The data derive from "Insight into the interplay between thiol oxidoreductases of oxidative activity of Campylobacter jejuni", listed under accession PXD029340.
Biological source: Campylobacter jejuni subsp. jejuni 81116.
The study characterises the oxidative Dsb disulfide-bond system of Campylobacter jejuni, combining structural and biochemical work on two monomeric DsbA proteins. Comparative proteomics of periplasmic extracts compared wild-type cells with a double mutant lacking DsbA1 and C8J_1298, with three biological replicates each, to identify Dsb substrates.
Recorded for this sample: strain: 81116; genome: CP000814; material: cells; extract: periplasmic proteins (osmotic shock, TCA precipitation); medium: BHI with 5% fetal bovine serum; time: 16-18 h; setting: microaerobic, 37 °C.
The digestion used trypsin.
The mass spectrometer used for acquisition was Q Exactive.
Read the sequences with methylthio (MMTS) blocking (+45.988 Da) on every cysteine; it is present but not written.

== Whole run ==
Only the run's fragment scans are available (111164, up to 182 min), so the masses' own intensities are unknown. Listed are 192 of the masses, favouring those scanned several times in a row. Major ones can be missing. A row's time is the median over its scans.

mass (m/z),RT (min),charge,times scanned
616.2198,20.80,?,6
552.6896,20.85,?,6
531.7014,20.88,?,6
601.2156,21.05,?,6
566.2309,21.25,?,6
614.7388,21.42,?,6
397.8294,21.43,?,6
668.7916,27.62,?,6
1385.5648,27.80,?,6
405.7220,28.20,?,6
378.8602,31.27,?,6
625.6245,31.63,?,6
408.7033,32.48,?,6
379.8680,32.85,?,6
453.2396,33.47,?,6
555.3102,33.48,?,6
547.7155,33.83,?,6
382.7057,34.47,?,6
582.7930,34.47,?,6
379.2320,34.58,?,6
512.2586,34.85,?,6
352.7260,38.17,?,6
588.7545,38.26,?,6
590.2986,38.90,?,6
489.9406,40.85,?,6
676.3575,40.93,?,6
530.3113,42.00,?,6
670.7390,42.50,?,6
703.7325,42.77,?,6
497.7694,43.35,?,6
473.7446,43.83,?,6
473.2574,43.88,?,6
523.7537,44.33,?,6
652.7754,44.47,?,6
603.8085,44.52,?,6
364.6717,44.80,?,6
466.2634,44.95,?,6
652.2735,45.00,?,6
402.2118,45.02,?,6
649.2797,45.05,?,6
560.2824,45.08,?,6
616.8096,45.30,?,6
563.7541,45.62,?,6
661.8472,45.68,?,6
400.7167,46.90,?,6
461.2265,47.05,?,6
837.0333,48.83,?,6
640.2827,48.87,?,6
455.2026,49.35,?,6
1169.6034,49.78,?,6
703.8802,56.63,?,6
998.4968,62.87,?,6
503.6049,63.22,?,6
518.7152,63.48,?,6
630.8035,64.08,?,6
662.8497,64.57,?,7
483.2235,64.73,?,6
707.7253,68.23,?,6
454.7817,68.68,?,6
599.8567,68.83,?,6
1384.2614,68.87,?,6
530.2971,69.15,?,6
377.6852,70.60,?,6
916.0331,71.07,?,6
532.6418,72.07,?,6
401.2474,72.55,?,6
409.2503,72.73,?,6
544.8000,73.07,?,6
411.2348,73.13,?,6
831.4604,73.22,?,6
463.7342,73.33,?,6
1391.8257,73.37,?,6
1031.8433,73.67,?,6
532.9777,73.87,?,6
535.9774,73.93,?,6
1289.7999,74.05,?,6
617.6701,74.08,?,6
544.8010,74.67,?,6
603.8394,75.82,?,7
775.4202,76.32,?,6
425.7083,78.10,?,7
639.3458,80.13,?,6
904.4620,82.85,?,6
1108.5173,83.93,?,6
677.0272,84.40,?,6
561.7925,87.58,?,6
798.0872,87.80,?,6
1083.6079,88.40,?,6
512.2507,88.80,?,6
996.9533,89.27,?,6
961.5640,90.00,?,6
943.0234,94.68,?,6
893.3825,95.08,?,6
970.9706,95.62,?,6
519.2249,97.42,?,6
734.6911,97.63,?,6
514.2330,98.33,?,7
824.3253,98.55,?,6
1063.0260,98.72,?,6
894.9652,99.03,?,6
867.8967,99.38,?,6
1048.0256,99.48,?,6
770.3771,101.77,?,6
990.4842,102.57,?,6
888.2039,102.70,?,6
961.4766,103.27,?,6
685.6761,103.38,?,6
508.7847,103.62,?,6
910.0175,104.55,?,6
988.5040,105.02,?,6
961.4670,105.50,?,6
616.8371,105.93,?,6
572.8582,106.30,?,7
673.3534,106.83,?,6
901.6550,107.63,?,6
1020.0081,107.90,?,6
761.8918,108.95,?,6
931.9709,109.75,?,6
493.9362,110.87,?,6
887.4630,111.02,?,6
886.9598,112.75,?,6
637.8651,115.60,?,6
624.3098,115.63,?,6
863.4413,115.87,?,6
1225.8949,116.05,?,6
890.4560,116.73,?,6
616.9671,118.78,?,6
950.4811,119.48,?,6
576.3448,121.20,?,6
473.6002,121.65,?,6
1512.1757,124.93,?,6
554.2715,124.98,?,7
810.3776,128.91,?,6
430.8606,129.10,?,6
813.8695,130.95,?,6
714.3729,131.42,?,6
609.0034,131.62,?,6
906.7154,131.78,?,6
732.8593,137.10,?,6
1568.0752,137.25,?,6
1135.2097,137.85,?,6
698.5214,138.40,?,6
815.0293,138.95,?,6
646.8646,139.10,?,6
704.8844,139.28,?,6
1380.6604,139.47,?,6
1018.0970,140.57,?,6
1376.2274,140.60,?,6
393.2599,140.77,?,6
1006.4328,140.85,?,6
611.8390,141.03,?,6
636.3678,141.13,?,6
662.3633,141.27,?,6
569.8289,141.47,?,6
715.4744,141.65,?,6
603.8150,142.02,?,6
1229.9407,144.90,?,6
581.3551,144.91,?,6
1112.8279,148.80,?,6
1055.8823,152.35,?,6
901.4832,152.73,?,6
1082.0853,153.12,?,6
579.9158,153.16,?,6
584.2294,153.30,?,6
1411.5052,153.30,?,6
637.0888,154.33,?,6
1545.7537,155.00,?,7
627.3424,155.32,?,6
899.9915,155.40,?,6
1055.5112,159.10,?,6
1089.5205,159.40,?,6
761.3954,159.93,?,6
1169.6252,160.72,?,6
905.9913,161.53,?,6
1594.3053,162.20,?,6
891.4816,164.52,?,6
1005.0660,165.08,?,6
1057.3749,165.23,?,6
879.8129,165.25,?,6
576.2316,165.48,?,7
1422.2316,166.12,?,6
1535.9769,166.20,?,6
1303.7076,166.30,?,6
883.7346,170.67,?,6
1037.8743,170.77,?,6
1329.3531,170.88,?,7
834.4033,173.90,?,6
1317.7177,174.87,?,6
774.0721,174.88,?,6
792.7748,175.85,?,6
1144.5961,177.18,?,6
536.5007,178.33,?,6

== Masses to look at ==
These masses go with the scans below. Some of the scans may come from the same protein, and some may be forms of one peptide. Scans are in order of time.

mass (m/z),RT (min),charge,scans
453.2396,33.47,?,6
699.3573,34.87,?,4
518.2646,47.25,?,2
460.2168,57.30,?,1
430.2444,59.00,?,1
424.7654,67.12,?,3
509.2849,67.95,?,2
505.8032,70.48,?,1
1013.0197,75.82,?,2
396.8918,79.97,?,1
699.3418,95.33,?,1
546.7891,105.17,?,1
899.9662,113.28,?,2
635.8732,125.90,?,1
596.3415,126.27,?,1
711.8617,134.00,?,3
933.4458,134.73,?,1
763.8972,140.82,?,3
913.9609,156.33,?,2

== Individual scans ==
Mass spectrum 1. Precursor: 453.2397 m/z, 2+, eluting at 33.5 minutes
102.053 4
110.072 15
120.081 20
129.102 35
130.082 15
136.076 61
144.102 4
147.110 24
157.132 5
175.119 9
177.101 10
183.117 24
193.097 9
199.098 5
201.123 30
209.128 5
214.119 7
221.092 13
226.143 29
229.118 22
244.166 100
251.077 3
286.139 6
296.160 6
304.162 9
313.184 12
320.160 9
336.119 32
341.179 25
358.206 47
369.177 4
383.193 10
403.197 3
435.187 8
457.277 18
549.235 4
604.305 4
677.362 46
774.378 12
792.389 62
Shortlist:
1. IDGYVNPK | very strong
Source protein: Cytochrome C (DVQ68_04325, A0A5Y7JJ20)
Matched peaks: y1 = 147.110; y2 = 244.166; y3 = 358.206; y4 = 457.277; y6 = 677.362; y7 = 792.389; b2 = 229.118; b3 = 286.139; y1-H2O = 129.102; y3-NH3 = 341.179; y7-H2O = 774.378; a2 = 201.123; internal GY-CO = 193.097; internal VN = 214.119; internal GY = 221.092; internal GYV = 320.160; internal DGY = 336.119; internal DGYV = 435.187; imm(Y) = 136.076

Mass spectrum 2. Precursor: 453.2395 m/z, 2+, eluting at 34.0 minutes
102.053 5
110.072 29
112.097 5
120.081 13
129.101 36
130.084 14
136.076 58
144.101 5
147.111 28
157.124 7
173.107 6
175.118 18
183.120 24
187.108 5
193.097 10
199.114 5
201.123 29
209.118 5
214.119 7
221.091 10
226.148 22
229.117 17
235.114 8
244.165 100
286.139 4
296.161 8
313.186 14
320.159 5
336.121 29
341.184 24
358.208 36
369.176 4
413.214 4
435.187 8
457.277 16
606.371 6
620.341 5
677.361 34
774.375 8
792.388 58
The same precursor as scan 1. The peaks in common include scan 1's b2, b3, y1, y2, y3, y4, y6 and y7.
Shortlist:
1. IDGYVNPK | very strong
Source protein: Cytochrome C (DVQ68_04325, A0A5Y7JJ20)
Matched peaks: y1 = 147.111; y2 = 244.165; y3 = 358.208; y4 = 457.277; y5 = 620.341; y6 = 677.361; y7 = 792.388; b2 = 229.117; b3 = 286.139; y1-H2O = 129.101; y1-NH3 = 130.084; y3-NH3 = 341.184; y7-H2O = 774.375; a2 = 201.123; internal GY-CO = 193.097; internal VN = 214.119; internal GY = 221.091; internal GYV = 320.159; internal DGY = 336.121; internal DGYV = 435.187; imm(Y) = 136.076

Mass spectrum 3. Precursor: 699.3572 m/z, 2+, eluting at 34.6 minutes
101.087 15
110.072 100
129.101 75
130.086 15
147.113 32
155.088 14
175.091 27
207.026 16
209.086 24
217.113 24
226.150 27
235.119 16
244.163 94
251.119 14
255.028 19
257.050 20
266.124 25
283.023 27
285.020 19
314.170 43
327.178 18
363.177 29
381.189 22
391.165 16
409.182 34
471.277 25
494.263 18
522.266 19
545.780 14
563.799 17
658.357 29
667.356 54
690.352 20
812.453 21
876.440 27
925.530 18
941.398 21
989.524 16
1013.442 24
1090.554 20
Shortlist:
1. EAAHLKDELM[+15.9949]PK | strong
Source protein: Argininosuccinate synthase (argG, A8FL83)
Matched peaks: y1 = 147.113; y2 = 244.163; y7 = 876.440; y8 = 989.524; y9²⁺ = 563.799; b4 = 409.182; b5 = 522.266; y1-H2O = 129.101; y1-NH3 = 130.086; y7-CH4SO = 812.453; y8-CH4SO = 925.530; b10-CH4SO = 1090.554; a4 = 381.189; parent-CH4SO²⁺ = 667.356; parent-H2O²⁺ = 690.352; imm(H) = 110.072

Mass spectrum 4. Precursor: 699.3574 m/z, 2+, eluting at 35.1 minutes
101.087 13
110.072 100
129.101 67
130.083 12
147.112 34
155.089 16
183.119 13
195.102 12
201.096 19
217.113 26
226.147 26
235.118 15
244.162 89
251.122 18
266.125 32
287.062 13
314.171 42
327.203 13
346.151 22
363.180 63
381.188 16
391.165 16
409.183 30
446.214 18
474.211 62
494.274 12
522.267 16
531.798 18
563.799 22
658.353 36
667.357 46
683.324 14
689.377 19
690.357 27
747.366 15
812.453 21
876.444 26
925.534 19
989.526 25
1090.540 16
Same precursor as scan 3. Recurring here: scan 3's b4, b5, y1, y2, y7, y8 and y9²⁺.
Shortlist:
1. EAAHLKDELM[+15.9949]PK | strong
Source protein: Argininosuccinate synthase (argG, A8FL83)
Matched peaks: y1 = 147.112; y2 = 244.162; y7 = 876.444; y8 = 989.526; y9²⁺ = 563.799; b4 = 409.183; b5 = 522.267; y1-H2O = 129.101; y3-CH4SO = 327.203; y7-CH4SO = 812.453; y8-CH4SO = 925.534; y9-CH4SO²⁺ = 531.798; b4-H2O = 391.165; b7-H2O = 747.366; b10-CH4SO = 1090.540; a4 = 381.188; parent-CH4SO²⁺ = 667.357; parent-H2O²⁺ = 690.357; imm(H) = 110.072

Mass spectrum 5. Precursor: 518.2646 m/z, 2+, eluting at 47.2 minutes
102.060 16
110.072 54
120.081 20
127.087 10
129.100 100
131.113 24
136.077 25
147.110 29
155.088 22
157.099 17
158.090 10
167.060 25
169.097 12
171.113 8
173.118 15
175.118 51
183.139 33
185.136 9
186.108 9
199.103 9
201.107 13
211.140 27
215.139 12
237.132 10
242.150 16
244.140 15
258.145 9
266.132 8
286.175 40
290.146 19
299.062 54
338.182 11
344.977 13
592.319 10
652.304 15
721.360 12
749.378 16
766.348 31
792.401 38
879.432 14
Shortlist:
1. GVINANEYR | strong
Source protein: ATP synthase subunit alpha (atpA, A8FJR0)
Matched peaks: y1 = 175.118; y2 = 338.182; y5 = 652.304; y6 = 766.348; y7 = 879.432; b2 = 157.099; y1-NH3 = 158.090; a2 = 129.100; imm(Y) = 136.077

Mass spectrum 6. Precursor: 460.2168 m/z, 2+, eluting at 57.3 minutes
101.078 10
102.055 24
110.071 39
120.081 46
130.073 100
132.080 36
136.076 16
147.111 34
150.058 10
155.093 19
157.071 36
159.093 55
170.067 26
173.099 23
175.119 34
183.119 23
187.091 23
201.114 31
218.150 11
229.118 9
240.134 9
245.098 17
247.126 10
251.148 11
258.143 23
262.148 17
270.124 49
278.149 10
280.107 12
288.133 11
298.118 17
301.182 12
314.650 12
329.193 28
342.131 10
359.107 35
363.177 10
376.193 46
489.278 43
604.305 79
Shortlist:
1. EWDLNSR | very strong
Source protein: Argininosuccinate synthase (argG, A8FL83)
Matched peaks: y1 = 175.119; y2 = 262.148; y3 = 376.193; y4 = 489.278; y5 = 604.305; b2-H2O = 298.118; a1 = 102.055; a2 = 288.133; imm(W) = 159.093

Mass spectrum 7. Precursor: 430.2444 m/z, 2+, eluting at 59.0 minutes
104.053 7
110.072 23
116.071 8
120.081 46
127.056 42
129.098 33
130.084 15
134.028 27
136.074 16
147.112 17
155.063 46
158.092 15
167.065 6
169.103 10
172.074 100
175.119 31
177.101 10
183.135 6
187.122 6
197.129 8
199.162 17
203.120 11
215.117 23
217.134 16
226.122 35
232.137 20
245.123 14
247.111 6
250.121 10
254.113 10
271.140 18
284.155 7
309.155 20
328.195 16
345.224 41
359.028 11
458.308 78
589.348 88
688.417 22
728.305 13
Shortlist:
1. GNVMIIGR | very strong
Source protein: Argininosuccinate synthase (argG, A8FL83)
Matched peaks: y1 = 175.119; y2 = 232.137; y3 = 345.224; y4 = 458.308; y5 = 589.348; y6 = 688.417; b2 = 172.074; b3 = 271.140; y1-NH3 = 158.092; y3-NH3 = 328.195; b3-NH3 = 254.113; imm(M) = 104.053

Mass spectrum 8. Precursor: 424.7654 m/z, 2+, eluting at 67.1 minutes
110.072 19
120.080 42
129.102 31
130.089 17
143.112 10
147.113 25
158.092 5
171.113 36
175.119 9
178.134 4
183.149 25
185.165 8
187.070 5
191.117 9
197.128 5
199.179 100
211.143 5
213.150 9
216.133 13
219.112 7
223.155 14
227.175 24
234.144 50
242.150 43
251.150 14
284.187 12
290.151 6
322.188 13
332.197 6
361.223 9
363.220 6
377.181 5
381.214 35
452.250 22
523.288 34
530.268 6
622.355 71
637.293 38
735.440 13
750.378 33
Shortlist:
1. IIVAAFSK | very strong
Source protein: Cytochrome C (DVQ68_04325, A0A5Y7JJ20)
Matched peaks: y1 = 147.113; y2 = 234.144; y3 = 381.214; y4 = 452.250; y5 = 523.288; y6 = 622.355; y7 = 735.440; b2 = 227.175; y1-H2O = 129.102; y1-NH3 = 130.089; y2-H2O = 216.133; a2 = 199.179; internal VA = 171.113; internal AF-CO = 191.117; internal AF = 219.112; internal VAA = 242.150; internal AAF = 290.151; internal AAFS = 377.181; imm(F) = 120.080

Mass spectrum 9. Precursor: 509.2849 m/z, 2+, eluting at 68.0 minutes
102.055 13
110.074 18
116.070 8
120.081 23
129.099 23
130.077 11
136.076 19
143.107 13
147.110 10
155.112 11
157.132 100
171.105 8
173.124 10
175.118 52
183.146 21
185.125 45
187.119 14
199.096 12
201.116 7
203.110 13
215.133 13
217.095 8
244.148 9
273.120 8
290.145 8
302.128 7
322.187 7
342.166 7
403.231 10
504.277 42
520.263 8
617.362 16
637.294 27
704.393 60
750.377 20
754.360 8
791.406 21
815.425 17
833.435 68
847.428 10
Shortlist:
1. ALESITLDR | weak
2. AIESITLDR | weak
Source protein: Argininosuccinate synthase (argG, A8FL83)
Matched peaks, taking the likeliest candidate: y1 = 175.118; y2 = 290.145; y3 = 403.231; y4 = 504.277; y5 = 617.362; y6 = 704.393; y7 = 833.435; b2 = 185.125; y2-NH3 = 273.120; y7-H2O = 815.425; a2 = 157.132; imm(E) = 102.055

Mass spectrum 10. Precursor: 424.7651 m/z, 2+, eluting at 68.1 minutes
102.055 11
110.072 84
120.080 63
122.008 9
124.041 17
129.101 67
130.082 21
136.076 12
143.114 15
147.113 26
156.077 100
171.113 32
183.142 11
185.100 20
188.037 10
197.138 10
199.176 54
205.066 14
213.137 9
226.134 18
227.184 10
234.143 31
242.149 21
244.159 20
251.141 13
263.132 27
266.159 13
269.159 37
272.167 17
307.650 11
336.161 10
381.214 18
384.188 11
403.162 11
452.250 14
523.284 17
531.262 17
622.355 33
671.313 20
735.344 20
Same precursor as scan 8. Shared peaks include that scan's y1, y2, y3, y4, y5 and y6.
Shortlist:
1. IIVAAFSK | very strong
Source protein: Cytochrome C (DVQ68_04325, A0A5Y7JJ20)
Matched peaks: y1 = 147.113; y2 = 234.143; y3 = 381.214; y4 = 452.250; y5 = 523.284; y6 = 622.355; y1-H2O = 129.101; internal VAA = 242.149; imm(F) = 120.080

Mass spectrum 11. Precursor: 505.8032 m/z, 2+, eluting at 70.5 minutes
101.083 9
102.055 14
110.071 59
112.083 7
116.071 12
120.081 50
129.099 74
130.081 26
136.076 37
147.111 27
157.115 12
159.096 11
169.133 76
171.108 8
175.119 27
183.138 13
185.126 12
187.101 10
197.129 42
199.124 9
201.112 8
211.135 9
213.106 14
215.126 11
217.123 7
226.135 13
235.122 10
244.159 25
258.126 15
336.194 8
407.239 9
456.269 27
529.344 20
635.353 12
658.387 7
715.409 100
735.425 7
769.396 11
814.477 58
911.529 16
Shortlist:
1. VPVGEALIGR | very strong
Source protein: ATP synthase subunit alpha (atpA, A8FJR0)
Matched peaks: y1 = 175.119; y5 = 529.344; y6 = 658.387; y7 = 715.409; y8 = 814.477; y9 = 911.529; y9²⁺ = 456.269; b2 = 197.129; a2 = 169.133; imm(E) = 102.055

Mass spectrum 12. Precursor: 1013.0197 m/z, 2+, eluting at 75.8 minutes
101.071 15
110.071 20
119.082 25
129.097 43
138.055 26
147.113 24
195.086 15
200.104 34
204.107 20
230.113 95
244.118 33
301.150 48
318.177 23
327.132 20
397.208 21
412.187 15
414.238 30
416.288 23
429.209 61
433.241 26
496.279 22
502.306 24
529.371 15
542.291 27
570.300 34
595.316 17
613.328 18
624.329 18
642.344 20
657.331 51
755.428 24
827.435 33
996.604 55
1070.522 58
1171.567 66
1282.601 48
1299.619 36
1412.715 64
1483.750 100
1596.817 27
Shortlist:
1. TQAQIALQTGADAVSHGATGK | very strong
Source protein: Argininosuccinate synthase (argG, A8FL83)
Matched peaks: y1 = 147.113; y5 = 433.241; y6 = 570.300; y7 = 657.331; y9 = 827.435; y12 = 1070.522; y13 = 1171.567; y14 = 1299.619; y15 = 1412.715; y16 = 1483.750; b2 = 230.113; b3 = 301.150; b4 = 429.209; b5 = 542.291; b6 = 613.328; y14-NH3 = 1282.601; b4-NH3 = 412.187; b6-H2O = 595.316; internal HG = 195.086; internal QA = 200.104; internal ALQT = 414.238; imm(Q) = 101.071; imm(H) = 110.071

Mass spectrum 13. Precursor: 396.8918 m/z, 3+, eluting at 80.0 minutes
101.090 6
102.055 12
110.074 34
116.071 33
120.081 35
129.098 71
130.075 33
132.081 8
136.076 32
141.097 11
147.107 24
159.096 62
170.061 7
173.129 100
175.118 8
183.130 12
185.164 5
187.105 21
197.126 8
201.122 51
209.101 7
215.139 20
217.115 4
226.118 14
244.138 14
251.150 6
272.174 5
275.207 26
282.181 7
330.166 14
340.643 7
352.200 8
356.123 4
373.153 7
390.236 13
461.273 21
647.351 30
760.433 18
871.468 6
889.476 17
Shortlist:
1. VSLEIWADKK | very strong
Source protein: Cytochrome C (DVQ68_04325, A0A5Y7JJ20)
Matched peaks: y2 = 275.207; y3 = 390.236; y4 = 461.273; y5 = 647.351; y6 = 760.433; y7 = 889.476; b2 = 187.105; y7-H2O = 871.468; b3-H2O = 282.181; imm(E) = 102.055

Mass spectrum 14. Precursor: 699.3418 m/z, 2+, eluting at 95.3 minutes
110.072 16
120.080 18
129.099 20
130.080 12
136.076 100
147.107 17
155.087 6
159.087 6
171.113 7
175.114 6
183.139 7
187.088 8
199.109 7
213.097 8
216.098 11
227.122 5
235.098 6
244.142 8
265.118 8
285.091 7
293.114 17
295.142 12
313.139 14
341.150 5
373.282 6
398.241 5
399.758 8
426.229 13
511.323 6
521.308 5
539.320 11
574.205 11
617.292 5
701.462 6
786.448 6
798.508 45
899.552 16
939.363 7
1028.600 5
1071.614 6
Shortlist:
1. GCYETPGGTILLK | strong
Source protein: Argininosuccinate synthase (argG, A8FL83)
Matched peaks: y3 = 373.282; y7 = 701.462; y8 = 798.508; y8²⁺ = 399.758; y9 = 899.552; y10 = 1028.600; internal GGT = 216.098; internal PGGTIL = 539.320; imm(Y) = 136.076

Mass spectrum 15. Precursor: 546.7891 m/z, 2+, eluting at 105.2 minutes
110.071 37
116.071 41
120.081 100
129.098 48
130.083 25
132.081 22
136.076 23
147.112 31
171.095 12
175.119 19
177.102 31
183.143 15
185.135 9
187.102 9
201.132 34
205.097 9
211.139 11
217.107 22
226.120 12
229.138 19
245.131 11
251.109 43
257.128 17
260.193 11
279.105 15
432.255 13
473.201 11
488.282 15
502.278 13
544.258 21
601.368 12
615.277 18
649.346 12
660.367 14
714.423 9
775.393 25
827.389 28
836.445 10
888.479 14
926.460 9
Shortlist:
1. GFLDDIAVSR | very strong
Source protein: ATP synthase subunit alpha (atpA, A8FJR0)
Matched peaks: y1 = 175.119; y4 = 432.255; y6 = 660.367; y7 = 775.393; y8 = 888.479; b2 = 205.097; a2 = 177.102; imm(F) = 120.081

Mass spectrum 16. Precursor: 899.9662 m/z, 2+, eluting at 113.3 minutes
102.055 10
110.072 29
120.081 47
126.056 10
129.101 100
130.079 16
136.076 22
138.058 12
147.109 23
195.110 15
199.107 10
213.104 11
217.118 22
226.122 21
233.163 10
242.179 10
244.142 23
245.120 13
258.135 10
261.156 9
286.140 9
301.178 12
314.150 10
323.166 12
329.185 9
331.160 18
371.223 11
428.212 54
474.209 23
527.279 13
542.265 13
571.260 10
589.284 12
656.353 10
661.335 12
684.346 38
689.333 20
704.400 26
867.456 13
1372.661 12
Shortlist:
1. IKEFEDGIYPFIEAK | weak
Source protein: ATP synthase subunit alpha (atpA, A8FJR0), if the peptide is right
Matched peaks: y6 = 704.400; y7 = 867.456; b3 = 371.223; y1-H2O = 129.101; y3-H2O = 329.185; b11-H2O²⁺ = 661.335; imm(E) = 102.055; imm(F) = 120.081; imm(Y) = 136.076

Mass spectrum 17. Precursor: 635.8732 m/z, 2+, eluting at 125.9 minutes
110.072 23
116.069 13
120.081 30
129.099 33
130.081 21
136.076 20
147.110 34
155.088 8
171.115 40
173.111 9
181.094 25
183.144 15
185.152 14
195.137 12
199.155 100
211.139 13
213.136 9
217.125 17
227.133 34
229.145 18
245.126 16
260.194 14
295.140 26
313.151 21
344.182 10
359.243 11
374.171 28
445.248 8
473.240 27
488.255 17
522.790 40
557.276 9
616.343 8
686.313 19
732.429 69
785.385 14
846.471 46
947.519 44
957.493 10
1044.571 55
Shortlist:
1. LLPTNPFEVLK | very strong
Source protein: Cytochrome C (DVQ68_04325, A0A5Y7JJ20)
Matched peaks: y2 = 260.194; y6 = 732.429; y7 = 846.471; y8 = 947.519; y9 = 1044.571; y9²⁺ = 522.790; internal PTN-H2O = 295.140; internal PTN = 313.151; internal PFE = 374.171; internal PFEV = 473.240; internal PTNPFE = 686.313; imm(F) = 120.081

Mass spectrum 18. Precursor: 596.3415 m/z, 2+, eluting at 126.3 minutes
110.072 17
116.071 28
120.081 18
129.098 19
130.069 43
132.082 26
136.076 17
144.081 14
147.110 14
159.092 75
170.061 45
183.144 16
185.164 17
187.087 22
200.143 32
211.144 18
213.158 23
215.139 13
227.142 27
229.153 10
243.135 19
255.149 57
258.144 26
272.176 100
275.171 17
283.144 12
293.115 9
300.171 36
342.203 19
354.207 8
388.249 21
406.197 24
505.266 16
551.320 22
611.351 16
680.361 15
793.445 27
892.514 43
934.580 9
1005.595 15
Shortlist:
1. WLVIEYLQK | very strong
Source protein: Cytochrome C (DVQ68_04325, A0A5Y7JJ20)
Matched peaks: y2 = 275.171; y4 = 551.320; y5 = 680.361; y6 = 793.445; y7 = 892.514; y8 = 1005.595; b2 = 300.171; y2-NH3 = 258.144; a2 = 272.176; internal LV-CO = 185.164; internal LV = 213.158; internal IE-CO = 215.139; internal IE = 243.135; internal EY = 293.115; internal VIE = 342.203; internal IEY = 406.197; internal VIEY = 505.266; imm(Y) = 136.076; imm(W) = 159.092

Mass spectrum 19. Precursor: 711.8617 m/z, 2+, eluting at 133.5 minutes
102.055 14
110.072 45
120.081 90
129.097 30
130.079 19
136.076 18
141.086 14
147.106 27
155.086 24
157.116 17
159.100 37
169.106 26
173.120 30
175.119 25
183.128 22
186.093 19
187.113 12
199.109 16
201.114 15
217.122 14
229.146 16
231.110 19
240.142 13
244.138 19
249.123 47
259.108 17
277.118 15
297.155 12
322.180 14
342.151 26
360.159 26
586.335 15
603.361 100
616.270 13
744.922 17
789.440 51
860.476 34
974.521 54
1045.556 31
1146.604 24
Shortlist:
1. EFTANAWPAIFR | very strong
Source protein: Cytochrome C (DVQ68_04325, A0A5Y7JJ20)
Matched peaks: y1 = 175.119; y5 = 603.361; y6 = 789.440; y7 = 860.476; y8 = 974.521; y9 = 1045.556; y10 = 1146.604; b2 = 277.118; y5-NH3 = 586.335; b2-H2O = 259.108; b3-H2O = 360.159; b6-H2O = 616.270; a1 = 102.055; a2 = 249.123; imm(F) = 120.081

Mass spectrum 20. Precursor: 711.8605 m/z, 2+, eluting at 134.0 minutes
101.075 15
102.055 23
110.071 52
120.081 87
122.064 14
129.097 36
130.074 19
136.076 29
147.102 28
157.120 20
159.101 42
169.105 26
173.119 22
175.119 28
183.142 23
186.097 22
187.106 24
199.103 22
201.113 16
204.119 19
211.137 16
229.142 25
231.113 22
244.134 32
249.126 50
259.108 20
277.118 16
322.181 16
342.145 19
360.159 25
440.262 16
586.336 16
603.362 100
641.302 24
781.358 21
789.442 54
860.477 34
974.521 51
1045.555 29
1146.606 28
Same precursor as scan 19. The peaks in common include that scan's b2, y1, y5, y6, y7, y8, y9 and y10.
Shortlist:
1. EFTANAWPAIFR | very strong
Source protein: Cytochrome C (DVQ68_04325, A0A5Y7JJ20)
Matched peaks: y1 = 175.119; y5 = 603.362; y6 = 789.442; y7 = 860.477; y8 = 974.521; y9 = 1045.555; y10 = 1146.606; b2 = 277.118; y5-NH3 = 586.336; b2-H2O = 259.108; b3-H2O = 360.159; a1 = 102.055; a2 = 249.126; imm(F) = 120.081

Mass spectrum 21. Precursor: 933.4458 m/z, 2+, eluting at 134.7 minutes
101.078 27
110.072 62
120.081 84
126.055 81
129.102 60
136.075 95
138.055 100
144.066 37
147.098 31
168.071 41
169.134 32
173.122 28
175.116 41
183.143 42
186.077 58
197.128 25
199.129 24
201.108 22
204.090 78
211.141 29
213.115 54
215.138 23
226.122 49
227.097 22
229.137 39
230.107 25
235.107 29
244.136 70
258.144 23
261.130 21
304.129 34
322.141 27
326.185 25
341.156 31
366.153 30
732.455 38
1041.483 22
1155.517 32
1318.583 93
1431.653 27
Shortlist:
1. YASLIYNGYWFSPER | very strong
Source protein: Argininosuccinate synthase (argG, A8FL83)
Matched peaks: y1 = 175.116; y8 = 1041.483; y9 = 1155.517; y10 = 1318.583; y11 = 1431.653; b2 = 235.107; b3 = 322.141; b3-H2O = 304.129; imm(F) = 120.081; imm(Y) = 136.075

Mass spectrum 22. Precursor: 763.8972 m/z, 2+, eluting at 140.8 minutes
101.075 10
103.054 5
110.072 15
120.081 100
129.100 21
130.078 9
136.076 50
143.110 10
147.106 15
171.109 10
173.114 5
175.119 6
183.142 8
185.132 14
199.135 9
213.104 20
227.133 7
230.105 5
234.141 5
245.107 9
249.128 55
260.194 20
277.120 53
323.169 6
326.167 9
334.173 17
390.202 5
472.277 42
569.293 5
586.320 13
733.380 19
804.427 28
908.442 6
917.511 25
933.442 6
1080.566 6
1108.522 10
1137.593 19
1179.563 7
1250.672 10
Shortlist:
1. FELGYLAFNPDLK | very strong
Source protein: Argininosuccinate synthase (argG, A8FL83)
Matched peaks: y2 = 260.194; y4 = 472.277; y5 = 586.320; y6 = 733.380; y7 = 804.427; y8 = 917.511; y9 = 1080.566; y10 = 1137.593; y10²⁺ = 569.293; y11 = 1250.672; b2 = 277.120; b3 = 390.202; a2 = 249.128; internal LGY = 334.173; imm(F) = 120.081; imm(Y) = 136.076

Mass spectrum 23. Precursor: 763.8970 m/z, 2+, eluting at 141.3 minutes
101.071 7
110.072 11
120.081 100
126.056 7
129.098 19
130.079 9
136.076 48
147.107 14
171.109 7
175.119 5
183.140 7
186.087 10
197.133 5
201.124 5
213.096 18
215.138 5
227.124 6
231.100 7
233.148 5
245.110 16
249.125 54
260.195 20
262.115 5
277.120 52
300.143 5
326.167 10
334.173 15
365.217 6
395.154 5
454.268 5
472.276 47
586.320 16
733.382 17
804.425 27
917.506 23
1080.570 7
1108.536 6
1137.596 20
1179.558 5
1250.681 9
The same precursor as scan 22. The peaks in common include scan 22's y4, y5, y6, y7, y8, y9, y10 and y11.
Shortlist:
1. FELGYLAFNPDLK | very strong
Source protein: Argininosuccinate synthase (argG, A8FL83)
Matched peaks: y2 = 260.195; y4 = 472.276; y5 = 586.320; y6 = 733.382; y7 = 804.425; y8 = 917.506; y9 = 1080.570; y10 = 1137.596; y11 = 1250.681; b2 = 277.120; y4-H2O = 454.268; a2 = 249.125; internal LGY = 334.173; imm(F) = 120.081; imm(Y) = 136.076

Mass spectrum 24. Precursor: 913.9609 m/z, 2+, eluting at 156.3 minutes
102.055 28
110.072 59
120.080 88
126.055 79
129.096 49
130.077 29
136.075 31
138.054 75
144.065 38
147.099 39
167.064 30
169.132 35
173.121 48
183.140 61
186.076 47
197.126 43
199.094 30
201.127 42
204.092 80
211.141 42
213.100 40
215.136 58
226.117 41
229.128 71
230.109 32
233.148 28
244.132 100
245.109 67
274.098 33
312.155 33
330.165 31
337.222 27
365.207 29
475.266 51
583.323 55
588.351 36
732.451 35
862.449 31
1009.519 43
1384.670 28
Shortlist:
1. LESINNFFADSESLLK | strong
Source protein: Protein phosphatase CheZ (E7R33_06930, A0A5T1D475)
Matched peaks: y8 = 862.449; y9 = 1009.519; y12 = 1384.670; b3 = 330.165; b3-H2O = 312.155; a2 = 215.136; imm(E) = 102.055; imm(F) = 120.080

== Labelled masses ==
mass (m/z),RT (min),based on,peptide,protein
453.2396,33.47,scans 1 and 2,IDGYVNPK,Cytochrome C (A0A5Y7JJ20)
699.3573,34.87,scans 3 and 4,EAAHLKDELM[+15.9949]PK,argG
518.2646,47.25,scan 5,GVINANEYR,atpA
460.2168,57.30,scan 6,EWDLNSR,argG
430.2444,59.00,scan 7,GNVMIIGR,argG
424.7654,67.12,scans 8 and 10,IIVAAFSK,Cytochrome C (A0A5Y7JJ20)
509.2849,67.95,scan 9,ALESITLDR (I or L uncertain),argG
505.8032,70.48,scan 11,VPVGEALIGR,atpA
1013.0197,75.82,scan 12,TQAQIALQTGADAVSHGATGK,argG
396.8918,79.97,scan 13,VSLEIWADKK,Cytochrome C (A0A5Y7JJ20)
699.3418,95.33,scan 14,GCYETPGGTILLK,argG
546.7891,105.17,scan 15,GFLDDIAVSR,atpA
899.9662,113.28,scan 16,IKEFEDGIYPFIEAK (uncertain),"atpA, if the peptide is right"
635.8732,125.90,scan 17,LLPTNPFEVLK,Cytochrome C (A0A5Y7JJ20)
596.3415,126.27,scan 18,WLVIEYLQK,Cytochrome C (A0A5Y7JJ20)
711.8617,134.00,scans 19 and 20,EFTANAWPAIFR,Cytochrome C (A0A5Y7JJ20)
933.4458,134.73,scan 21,YASLIYNGYWFSPER,argG
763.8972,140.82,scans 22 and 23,FELGYLAFNPDLK,argG
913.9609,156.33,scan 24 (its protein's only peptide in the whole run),LESINNFFADSESLLK,Protein phosphatase CheZ (A0A5T1D475) (rests on one peptide)

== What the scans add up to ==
- Scans 1, 2, 8, 10, 13, 17, 18, 19 and 20: 6 peptides of Cytochrome C (DVQ68_04325, A0A5Y7JJ20). These scans cover residues 42-52, 62-69, 82-89, 109-118, 150-161 and 175-183 of its 191 residues.
- Scans 3, 4, 6, 7, 9, 12, 14, 21, 22 and 23: 8 peptides of Argininosuccinate synthase (argG, A8FL83). These scans cover residues 105-125, 132-144, 151-157, 276-288, 292-327 and 352-359 of its 406 residues.
- Scans 5, 11 and 15: 3 peptides of ATP synthase subunit alpha (atpA, A8FJR0). These scans cover residues 97-106, 119-127 and 443-452 of its 501 residues. Scan 16 may belong here too.